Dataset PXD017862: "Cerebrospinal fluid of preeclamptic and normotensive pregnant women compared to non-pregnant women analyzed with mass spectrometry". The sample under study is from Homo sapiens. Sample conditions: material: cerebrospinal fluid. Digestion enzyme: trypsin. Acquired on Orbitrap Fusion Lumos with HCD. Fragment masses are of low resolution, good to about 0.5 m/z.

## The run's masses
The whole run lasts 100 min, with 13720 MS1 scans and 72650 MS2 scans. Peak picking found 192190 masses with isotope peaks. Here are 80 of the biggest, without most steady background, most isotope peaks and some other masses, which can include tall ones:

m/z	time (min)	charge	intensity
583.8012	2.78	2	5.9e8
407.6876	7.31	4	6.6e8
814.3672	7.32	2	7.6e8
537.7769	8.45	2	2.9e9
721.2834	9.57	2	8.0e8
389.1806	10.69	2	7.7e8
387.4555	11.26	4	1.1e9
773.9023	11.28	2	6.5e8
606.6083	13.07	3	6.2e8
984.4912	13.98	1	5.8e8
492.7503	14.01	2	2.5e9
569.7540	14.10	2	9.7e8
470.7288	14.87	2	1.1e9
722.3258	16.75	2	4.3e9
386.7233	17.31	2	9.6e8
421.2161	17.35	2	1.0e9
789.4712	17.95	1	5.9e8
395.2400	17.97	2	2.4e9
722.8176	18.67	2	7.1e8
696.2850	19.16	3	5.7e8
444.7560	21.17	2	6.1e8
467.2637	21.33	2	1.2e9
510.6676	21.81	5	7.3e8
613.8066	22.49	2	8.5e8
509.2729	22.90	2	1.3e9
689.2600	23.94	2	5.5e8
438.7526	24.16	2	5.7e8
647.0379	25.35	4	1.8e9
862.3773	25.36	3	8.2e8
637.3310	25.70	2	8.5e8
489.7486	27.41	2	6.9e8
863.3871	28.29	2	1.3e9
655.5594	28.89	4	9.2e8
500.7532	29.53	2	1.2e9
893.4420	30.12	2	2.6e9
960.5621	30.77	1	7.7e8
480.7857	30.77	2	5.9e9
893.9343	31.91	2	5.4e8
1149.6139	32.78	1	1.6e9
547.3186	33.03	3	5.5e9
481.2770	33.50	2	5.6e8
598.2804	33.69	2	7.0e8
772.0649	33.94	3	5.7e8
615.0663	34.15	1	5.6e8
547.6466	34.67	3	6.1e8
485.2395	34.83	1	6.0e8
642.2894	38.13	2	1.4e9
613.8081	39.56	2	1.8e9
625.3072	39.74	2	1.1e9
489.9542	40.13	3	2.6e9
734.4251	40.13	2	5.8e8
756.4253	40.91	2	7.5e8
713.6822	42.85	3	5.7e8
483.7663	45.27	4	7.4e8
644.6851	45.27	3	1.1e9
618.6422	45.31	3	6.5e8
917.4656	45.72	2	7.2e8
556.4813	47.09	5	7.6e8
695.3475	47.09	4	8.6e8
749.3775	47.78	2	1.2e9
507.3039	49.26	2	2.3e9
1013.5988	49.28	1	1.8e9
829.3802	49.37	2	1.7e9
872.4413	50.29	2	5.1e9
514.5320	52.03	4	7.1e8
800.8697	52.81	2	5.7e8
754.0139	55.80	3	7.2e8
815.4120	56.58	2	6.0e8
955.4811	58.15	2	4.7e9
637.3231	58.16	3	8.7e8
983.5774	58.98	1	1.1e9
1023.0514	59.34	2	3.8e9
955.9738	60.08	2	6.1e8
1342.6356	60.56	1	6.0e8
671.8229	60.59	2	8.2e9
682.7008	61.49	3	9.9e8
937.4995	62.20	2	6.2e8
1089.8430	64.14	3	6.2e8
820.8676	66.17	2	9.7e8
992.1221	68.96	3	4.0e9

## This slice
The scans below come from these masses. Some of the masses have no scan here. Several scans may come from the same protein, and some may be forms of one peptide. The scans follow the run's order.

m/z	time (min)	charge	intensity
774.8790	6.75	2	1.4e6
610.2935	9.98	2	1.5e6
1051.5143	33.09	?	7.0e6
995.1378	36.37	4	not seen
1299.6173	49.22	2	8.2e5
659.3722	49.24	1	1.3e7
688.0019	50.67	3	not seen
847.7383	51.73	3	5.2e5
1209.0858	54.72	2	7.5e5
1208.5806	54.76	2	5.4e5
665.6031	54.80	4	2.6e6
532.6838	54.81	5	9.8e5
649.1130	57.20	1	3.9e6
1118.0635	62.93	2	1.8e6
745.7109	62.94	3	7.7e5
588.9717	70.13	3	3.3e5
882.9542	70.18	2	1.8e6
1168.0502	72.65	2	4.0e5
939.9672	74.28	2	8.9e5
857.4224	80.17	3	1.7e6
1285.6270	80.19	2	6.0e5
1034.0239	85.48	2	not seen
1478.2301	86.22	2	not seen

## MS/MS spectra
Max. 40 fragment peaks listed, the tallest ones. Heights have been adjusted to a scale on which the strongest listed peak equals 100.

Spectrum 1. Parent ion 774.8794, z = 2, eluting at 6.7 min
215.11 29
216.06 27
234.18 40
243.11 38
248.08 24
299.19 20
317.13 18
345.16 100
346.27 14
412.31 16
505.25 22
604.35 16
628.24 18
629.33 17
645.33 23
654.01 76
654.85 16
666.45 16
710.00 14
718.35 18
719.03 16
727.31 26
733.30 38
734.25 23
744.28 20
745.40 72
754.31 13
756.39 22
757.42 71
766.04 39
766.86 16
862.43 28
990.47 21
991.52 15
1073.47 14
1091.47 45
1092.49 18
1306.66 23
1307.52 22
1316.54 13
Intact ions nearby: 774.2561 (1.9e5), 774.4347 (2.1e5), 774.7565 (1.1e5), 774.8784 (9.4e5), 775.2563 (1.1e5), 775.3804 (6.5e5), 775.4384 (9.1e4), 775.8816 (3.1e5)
Suggested sequence: IESQTQEEVRDSK
Match probability: 99%
Other candidates: -
Ions assigned:
y11++: 654.01
y9: 1091.47
y2: 234.18
prec-H2O++: 766.04
b2: 243.11
y6: 733.30
a2: 215.11
y7: 862.43
y11: 1306.66
y6 isotope: 734.25
y11 isotope: 1307.52
y4: 505.25
y8: 990.47
y12++: 718.35
y9 isotope: 1092.49
y5: 604.35
y8 isotope: 991.52
y9-H2O: 1073.47

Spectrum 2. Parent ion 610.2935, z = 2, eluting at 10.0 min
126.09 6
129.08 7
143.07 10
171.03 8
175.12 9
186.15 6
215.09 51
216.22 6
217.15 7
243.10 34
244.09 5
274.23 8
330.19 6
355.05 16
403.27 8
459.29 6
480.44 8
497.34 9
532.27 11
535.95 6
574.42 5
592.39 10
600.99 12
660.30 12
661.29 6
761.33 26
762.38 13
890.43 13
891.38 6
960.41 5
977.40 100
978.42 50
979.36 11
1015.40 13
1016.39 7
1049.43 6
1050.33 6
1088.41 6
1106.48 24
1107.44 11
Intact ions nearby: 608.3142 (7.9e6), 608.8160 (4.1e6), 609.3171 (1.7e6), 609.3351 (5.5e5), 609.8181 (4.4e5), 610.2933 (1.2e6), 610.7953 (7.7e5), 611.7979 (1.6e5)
Suggested sequence: IESQ(deam)TQEEVR
Match probability: 75%
Other candidates: IESQTQ(deam)EEVR (10%)
Positional isomers that this scan does not fully resolve.
Ions assigned (top candidate):
y8: 977.40
a2: 215.09
y8 isotope: 978.42
b2: 243.10
y6: 761.33
y9: 1106.48
y6 isotope: 762.38
y7: 890.43
y5: 660.30
y4: 532.27
y9 isotope: 1107.44
y1: 175.12
y3: 403.27
y2: 274.23
y8-H2O++: 480.44
y9-H2O: 1088.41
y5 isotope: 661.29
y7 isotope: 891.38
b4: 459.29
b3: 330.19
y8-NH3: 960.41

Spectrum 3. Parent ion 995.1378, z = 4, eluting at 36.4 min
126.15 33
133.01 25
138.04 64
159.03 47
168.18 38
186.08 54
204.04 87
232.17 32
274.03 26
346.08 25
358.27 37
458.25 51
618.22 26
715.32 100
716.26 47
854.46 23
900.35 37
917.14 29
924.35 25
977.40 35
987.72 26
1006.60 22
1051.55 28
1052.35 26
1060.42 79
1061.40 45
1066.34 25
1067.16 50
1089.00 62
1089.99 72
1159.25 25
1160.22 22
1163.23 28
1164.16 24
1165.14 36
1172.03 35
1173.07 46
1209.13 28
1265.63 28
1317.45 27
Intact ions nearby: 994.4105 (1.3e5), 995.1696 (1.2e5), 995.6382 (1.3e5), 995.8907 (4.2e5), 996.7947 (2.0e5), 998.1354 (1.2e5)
Suggested sequence: C(cam)PC(cam)QN(deam)GGVC(cam)HHVTGEC(cam)SC(cam)PSGWMGTVC(cam)GQPC(cam)PEGR at M+1
Match probability: 85%
Other candidates: C(cam)PC(cam)Q(deam)NGGVC(cam)HHVTGEC(cam)SC(cam)PSGWMGTVC(cam)GQPC(cam)PEGR at M+1 (5%)
Ions assigned (top candidate):
y6: 715.32
y9: 1060.42
y4: 458.25
W immonium: 159.03
y6 isotope: 716.26
y9 isotope: 1061.40
y8: 900.35
y6++: 358.27
b21++: 1172.03
y2: 232.17
b21-H2O++ or b21-NH3++: 1163.23
b18++: 1051.55
y12: 1317.45
y5: 618.22
a1: 133.01

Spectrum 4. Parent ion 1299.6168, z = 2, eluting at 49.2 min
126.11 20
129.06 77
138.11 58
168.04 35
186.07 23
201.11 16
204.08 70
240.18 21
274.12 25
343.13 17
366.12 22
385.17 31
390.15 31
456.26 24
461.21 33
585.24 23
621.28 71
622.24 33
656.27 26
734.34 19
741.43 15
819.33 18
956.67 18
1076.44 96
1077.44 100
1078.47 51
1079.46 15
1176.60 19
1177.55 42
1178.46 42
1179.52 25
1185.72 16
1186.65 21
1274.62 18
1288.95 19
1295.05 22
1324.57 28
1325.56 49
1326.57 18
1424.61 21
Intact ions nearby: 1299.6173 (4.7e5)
Suggested sequence: VEKPTADAEAYVFTPNMIC(cam)AGGEK
Match probability: 90%
Other candidates: -
Ions assigned:
y10: 1076.44
y1-H2O: 129.06
y6: 621.28
y11: 1177.55
y5: 461.21
y6 isotope: 622.24
y4: 390.15
y12: 1324.57
y7: 734.34
y22-H2O++: 1176.60
b12: 1274.62
y22++: 1185.72
a2: 201.11
b7: 741.43

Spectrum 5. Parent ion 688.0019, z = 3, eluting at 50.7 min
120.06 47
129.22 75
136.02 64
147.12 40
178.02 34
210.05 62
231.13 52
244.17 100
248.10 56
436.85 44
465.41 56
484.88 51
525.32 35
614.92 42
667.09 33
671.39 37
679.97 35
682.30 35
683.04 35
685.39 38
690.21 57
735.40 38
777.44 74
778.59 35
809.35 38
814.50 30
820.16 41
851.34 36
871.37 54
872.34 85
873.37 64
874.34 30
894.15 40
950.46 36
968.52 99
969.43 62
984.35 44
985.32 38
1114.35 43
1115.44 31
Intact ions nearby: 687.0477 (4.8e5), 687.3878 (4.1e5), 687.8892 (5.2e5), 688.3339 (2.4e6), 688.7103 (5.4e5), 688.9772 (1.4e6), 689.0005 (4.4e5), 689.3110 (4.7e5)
Suggested sequence: QFGPYCGHGFPGPLNIETK
Match probability: 90%
Other candidates: -
Ions assigned:
y9: 968.52
Y immonium: 136.02
y9 isotope: 969.43
y2: 248.10
y8: 871.37
y9++: 484.88
F immonium: 120.06
y17++: 894.15
y1: 147.12
y14++: 735.40
prec-H2O+++: 682.30
y7: 814.50

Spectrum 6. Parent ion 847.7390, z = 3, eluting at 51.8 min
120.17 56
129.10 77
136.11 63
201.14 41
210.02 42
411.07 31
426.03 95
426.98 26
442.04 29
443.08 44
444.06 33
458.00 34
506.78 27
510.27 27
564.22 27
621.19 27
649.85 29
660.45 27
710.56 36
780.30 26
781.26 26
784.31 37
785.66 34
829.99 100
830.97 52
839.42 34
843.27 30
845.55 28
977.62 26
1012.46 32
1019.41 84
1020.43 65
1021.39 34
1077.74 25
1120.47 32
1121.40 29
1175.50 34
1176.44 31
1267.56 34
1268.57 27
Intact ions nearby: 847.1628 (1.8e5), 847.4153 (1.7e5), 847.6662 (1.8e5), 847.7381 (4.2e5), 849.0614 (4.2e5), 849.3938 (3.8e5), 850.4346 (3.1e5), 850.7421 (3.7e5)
Against scan 4, the neutral mass is about 57.02 Da lighter. Moved by the same mass: scan 4's y6 to 564.22, y10 to 1019.41, y11 to 1120.47, y12 to 1267.56.
Suggested sequence: VEKPTADAEAYVFTPNMICAGGEK
Match probability: 90%
Other candidates: -
Ions assigned:
y10: 1019.41
y1-H2O: 129.10
y10 isotope: 1020.43
Y immonium: 136.11
F immonium: 120.17
a2: 201.14
b11: 1175.50
y12: 1267.56
b10: 1012.46
y11: 1120.47
b11 isotope: 1176.44
y12 isotope: 1268.57
b10++: 506.78
y10++: 510.27
y6: 564.22

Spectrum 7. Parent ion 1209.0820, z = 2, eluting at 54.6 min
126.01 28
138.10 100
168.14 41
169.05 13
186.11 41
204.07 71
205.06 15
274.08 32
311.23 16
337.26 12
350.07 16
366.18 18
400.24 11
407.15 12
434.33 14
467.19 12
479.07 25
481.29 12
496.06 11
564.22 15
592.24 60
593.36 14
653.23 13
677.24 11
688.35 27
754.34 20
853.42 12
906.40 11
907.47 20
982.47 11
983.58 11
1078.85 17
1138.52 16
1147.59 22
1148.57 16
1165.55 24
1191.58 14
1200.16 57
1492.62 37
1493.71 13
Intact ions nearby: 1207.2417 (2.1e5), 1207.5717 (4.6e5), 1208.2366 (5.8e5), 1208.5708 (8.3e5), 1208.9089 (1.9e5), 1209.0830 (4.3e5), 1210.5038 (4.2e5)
Suggested sequence: QGPVNLLSDPEQGVEVTGQ(deam)YER at M+1
Match probability: 85%
Other candidates: none of these (15%)
Ions assigned:
b6-NH3: 592.24
b2: 186.11
b2-H2O: 168.14
y13: 1492.62
b5-NH3: 479.07
y6: 754.34
b9-NH3: 907.47
y10: 1138.52
b6-NH3 isotope: 593.36
y13 isotope: 1493.71
y5: 653.23
y3: 467.19
y7: 853.42
y8: 982.47
b5: 496.06
b9-H2O: 906.40

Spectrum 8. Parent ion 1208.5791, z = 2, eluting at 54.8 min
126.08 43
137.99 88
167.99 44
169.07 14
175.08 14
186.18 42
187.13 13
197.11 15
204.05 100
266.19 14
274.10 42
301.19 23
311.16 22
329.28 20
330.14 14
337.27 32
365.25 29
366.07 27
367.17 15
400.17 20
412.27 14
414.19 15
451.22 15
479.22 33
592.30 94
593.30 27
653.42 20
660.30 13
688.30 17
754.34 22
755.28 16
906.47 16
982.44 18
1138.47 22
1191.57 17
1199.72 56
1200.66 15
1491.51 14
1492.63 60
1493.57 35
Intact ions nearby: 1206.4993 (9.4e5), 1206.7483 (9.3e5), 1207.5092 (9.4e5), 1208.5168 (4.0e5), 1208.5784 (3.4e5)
Suggested sequence: QGPVNLLSDPEQGVEVTGQ(deam)YER
Match probability: 75%
Other candidates: none of these (25%)
Ions assigned:
b6-NH3: 592.30
y13: 1492.63
prec-H2O++: 1199.72
b2-H2O: 167.99
b2: 186.18
y13 isotope: 1493.57
b5-NH3: 479.22
b4-NH3: 365.25
b6-NH3 isotope: 593.30
y6: 754.34
y10: 1138.47
y5: 653.42
y8: 982.44
b9-H2O: 906.47
y1: 175.08
b3-NH3: 266.19

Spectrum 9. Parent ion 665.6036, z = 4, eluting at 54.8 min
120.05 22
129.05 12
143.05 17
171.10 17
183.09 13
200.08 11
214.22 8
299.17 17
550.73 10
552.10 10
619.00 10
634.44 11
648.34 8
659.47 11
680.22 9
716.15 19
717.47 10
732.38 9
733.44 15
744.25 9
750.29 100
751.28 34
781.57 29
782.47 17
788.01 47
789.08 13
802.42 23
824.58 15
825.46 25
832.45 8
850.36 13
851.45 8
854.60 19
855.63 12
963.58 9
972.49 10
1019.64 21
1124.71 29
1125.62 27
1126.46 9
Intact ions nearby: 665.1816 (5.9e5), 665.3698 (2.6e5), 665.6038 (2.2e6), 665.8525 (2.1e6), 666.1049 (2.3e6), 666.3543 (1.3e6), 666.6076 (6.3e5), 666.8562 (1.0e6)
Suggested sequence: VAQLPLSLKDNGWHHICIAWTTR
Match probability: 99%
Other candidates: -
Ions assigned:
y19+++: 750.29
y20+++: 788.01
y19++: 1124.71
y17++: 1019.64
b3: 299.17
a2: 143.05
b2: 171.10
y7: 850.36
y5: 634.44
y9++: 550.73
b12++: 619.00
y8: 963.58
y17+++: 680.22
y7-H2O: 832.45
y7 isotope: 851.45

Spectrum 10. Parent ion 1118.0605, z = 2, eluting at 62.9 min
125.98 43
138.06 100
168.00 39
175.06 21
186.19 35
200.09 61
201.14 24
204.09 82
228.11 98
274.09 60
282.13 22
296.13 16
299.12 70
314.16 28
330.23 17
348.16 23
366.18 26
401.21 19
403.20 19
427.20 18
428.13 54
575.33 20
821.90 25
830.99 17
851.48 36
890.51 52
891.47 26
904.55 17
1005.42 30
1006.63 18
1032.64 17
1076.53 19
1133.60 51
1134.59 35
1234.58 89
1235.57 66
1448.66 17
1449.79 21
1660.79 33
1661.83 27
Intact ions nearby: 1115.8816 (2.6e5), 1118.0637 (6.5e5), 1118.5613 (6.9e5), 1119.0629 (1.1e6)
Suggested sequence: NLAQ(deam)FPDTITGADTSSLVEVR
Match probability: 98%
Other candidates: -
Ions assigned:
b2: 228.11
y12: 1234.58
b3: 299.12
y12 isotope: 1235.57
a2: 200.09
y2: 274.09
b4: 428.13
y8: 890.51
y11: 1133.60
y11 isotope: 1134.59
y16: 1660.79
y9: 1005.42
y16 isotope: 1661.83
y8 isotope: 891.47
y16-H2O++: 821.90
b3-NH3: 282.13
y1: 175.06
b5: 575.33
y3: 403.20
y10: 1076.53
y16++: 830.99
y17++: 904.55
y14: 1448.66

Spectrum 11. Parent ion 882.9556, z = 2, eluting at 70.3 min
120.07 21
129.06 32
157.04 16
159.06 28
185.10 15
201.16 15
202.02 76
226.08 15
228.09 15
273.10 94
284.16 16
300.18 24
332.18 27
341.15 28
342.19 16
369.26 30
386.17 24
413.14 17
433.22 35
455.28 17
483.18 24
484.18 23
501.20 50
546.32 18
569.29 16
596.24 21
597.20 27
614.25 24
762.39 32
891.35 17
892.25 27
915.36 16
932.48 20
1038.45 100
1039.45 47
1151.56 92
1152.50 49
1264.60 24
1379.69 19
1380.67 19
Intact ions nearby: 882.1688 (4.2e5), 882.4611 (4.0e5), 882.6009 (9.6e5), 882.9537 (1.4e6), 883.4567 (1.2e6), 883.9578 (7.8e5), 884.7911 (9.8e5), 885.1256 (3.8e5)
Suggested sequence: SNALDIIFQ(deam)TDLTGQK
Match probability: 99%
Other candidates: -
Ions assigned:
y9: 1038.45
b3: 273.10
y10: 1151.56
b2: 202.02
b5: 501.20
y10 isotope: 1152.50
y9 isotope: 1039.45
y4: 433.22
y1-H2O: 129.06
y7: 762.39
y3: 332.18
b6-NH3: 597.20
b4: 386.17
b6: 614.25
y11: 1264.60
b5-H2O: 483.18
F immonium: 120.07
b6-H2O: 596.24
y12: 1379.69
y12 isotope: 1380.67
y5: 546.32
y8: 891.35
b2-NH3: 185.10

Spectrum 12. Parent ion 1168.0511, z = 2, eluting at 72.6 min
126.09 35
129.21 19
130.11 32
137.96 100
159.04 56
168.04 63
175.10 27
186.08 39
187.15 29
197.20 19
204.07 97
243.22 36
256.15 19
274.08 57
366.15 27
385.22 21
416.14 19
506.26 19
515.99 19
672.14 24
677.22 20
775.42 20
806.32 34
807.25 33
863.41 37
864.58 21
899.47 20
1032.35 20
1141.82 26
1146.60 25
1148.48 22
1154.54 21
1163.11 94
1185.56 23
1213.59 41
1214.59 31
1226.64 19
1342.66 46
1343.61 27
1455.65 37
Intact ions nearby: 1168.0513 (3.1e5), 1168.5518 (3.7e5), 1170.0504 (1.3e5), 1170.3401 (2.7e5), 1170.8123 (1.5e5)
Suggested sequence: RLDYQ(deam)EGPPGVEISC(cam)WSVEL
Match probability: 85%
Other candidates: none of these (15%)
Ions assigned:
W immonium: 159.04
b12: 1342.66
b11: 1213.59
b13: 1455.65
b7: 863.41
b6: 806.32
b11 isotope: 1214.59
b12 isotope: 1343.61
a11: 1185.56
b3: 385.22
b7 isotope: 864.58
y6-H2O: 775.42
b5: 677.22
a1: 129.21

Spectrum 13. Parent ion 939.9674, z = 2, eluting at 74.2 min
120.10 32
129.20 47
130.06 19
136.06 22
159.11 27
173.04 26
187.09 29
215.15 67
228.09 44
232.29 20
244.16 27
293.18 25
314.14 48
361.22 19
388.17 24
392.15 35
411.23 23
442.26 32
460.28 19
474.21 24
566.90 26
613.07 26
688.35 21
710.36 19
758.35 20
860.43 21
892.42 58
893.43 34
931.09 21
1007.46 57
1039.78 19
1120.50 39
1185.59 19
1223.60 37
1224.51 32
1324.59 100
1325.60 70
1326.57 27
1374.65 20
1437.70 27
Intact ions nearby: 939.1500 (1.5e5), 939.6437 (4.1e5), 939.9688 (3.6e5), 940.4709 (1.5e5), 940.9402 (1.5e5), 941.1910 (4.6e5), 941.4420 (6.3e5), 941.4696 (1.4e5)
Suggested sequence: DVVQITCLDGFEVVEGR
Match probability: 99%
Other candidates: -
Ions assigned:
y12: 1324.59
y12 isotope: 1325.60
b2: 215.15
y8: 892.42
y9: 1007.46
b3: 314.14
y10: 1120.50
y11: 1223.60
y8 isotope: 893.43
F immonium: 120.10
b4: 442.26
y11 isotope: 1224.51
a2: 187.09
y13: 1437.70
y6: 688.35
prec-H2O++: 931.09
y2: 232.29
y4: 460.28
y13-H2O++: 710.36
y3: 361.22

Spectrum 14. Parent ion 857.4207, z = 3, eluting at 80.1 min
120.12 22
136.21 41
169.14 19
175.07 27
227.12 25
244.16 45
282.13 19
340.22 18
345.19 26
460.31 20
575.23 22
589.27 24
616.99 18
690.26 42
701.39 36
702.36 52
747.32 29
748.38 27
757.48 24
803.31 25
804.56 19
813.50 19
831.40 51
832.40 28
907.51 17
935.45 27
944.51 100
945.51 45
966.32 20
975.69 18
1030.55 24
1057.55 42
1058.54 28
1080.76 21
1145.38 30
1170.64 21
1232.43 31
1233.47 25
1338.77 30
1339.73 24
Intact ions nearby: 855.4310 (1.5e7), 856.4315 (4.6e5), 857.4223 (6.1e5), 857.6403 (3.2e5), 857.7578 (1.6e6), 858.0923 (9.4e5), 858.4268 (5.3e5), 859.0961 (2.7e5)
Suggested sequence: RDTMADGPWDSPALILELEDAVR
Match probability: 99%
Other candidates: -
Ions assigned:
y8: 944.51
y6: 702.36
y7: 831.40
a2: 244.16
y8 isotope: 945.51
y9: 1057.55
b6: 690.26
b11: 1232.43
b10: 1145.38
y12: 1338.77
b7: 747.32
y9 isotope: 1058.54
y7 isotope: 832.40
y1: 175.07
y3: 345.19
b11 isotope: 1233.47
b9: 1030.55
y12 isotope: 1339.73
y5: 589.27
b14++: 757.48
b5: 575.23
y10: 1170.64
y4: 460.31
b11++: 616.99

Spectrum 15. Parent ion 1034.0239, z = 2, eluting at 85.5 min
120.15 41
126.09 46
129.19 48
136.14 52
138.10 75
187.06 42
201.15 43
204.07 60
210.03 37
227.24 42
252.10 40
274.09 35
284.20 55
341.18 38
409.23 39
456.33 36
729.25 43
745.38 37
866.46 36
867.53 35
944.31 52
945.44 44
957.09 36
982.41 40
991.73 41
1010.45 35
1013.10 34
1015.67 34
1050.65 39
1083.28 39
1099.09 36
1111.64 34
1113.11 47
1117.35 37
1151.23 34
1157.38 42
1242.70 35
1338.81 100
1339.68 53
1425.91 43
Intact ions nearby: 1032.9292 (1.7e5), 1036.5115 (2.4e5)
Against scan 14, this peptide measures about 503.21 Da lighter. Recurring here: scan 14's y12. Shifted by that mass: scan 14's b6 to 187.06 (b2 here), b11 to 729.25 (b7 here).
Suggested sequence: ADGPWDSPALILELEDAVR
Match probability: 75%
Other candidates: none of these (25%)
Ions assigned:
y12: 1338.81
y12 isotope: 1339.68
b7: 729.25
y13: 1425.91
b2: 187.06
b4: 341.18
b10: 1010.45
y2: 274.09

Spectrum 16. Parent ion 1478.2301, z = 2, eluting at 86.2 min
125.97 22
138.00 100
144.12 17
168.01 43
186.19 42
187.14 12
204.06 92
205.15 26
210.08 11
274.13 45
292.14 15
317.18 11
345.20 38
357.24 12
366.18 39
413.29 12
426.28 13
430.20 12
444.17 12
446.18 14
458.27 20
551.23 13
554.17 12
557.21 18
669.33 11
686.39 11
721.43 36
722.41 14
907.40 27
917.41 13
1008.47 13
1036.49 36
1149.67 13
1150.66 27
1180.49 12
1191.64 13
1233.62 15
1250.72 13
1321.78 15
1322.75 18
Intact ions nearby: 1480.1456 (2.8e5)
Suggested sequence: TNEIVEEQ(deam)YTPQSLATLESVFQELGK at M+1
Match probability: 65%
Other candidates: TNEIVEEQYTPQ(deam)SLATLESVFQELGK at M+1 (25%)
Ions assigned (top candidate):
y2: 204.06
y2-H2O: 186.19
b3: 345.20
y9: 1036.49
y6: 721.43
y8: 907.40
b4: 458.27
b5: 557.21
y11-NH3: 1233.62
y12: 1321.78
y4: 446.18
y6 isotope: 722.41
y11: 1250.72
b10-NH3: 1191.64
y10: 1149.67
a10: 1180.49
a4: 430.20
b6: 686.39
b6-NH3: 669.33
y3 or a3: 317.18

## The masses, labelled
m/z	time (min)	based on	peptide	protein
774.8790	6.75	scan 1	IESQTQEEVRDSK	SCG2
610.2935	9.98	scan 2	IESQ(deam)TQEEVR (site uncertain)	SCG2
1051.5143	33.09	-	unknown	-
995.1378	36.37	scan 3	C(cam)PC(cam)QN(deam)GGVC(cam)HHVTGEC(cam)SC(cam)PSGWMGTVC(cam)GQPC(cam)PEGR at M+1	MEGF10
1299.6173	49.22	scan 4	VEKPTADAEAYVFTPNMIC(cam)AGGEK	C1S
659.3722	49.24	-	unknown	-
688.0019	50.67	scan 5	QFGPYCGHGFPGPLNIETK	C1S
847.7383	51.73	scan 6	VEKPTADAEAYVFTPNMICAGGEK	C1S
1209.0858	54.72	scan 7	QGPVNLLSDPEQGVEVTGQ(deam)YER at M+1	ITIH4
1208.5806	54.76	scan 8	QGPVNLLSDPEQGVEVTGQ(deam)YER (uncertain)	ITIH4, if the peptide is right
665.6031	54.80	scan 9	VAQLPLSLKDNGWHHICIAWTTR	NPTXR
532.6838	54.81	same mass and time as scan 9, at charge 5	VAQLPLSLKDNGWHHICIAWTTR	NPTXR
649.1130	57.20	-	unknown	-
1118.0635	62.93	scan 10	NLAQ(deam)FPDTITGADTSSLVEVR	EPHA4
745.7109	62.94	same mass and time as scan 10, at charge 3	NLAQ(deam)FPDTITGADTSSLVEVR	EPHA4
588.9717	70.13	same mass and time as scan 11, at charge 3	SNALDIIFQ(deam)TDLTGQK	C1S
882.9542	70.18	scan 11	SNALDIIFQ(deam)TDLTGQK	C1S
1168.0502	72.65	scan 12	RLDYQ(deam)EGPPGVEISC(cam)WSVEL	ITIH4
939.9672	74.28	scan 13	DVVQITCLDGFEVVEGR	C1S
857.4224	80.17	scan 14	RDTMADGPWDSPALILELEDAVR	NPTXR
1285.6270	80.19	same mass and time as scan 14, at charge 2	RDTMADGPWDSPALILELEDAVR	NPTXR
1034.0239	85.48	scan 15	ADGPWDSPALILELEDAVR (uncertain)	NPTXR, if the peptide is right
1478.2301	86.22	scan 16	TNEIVEEQ(deam)YTPQSLATLESVFQELGK at M+1 (uncertain)	SCG2

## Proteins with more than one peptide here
- Scans 1, 2 and 16: 3 peptides of Secretogranin-2 (SCG2, P13521). These scans cover residues 182-207 and 257-269 of its 617 residues.
- Scans 4, 5, 6, 11 and 13: 4 peptides of Complement C1s subcomponent (C1S, P09871). These scans cover residues 246-280, 315-331 and 600-623 of its 688 residues.
- Scans 7 and 12: 2 peptides of Inter-alpha-trypsin inhibitor heavy chain H4 (ITIH4, Q14624). These scans cover residues 754-775 and 911-930 of its 930 residues. Scan 8 may belong here too.
- Scans 9 and 14: 2 peptides of Neuronal pentraxin receptor (NPTXR, O95502). These scans cover residues 176-198 and 367-389 of its 500 residues. Scan 15 may belong here too.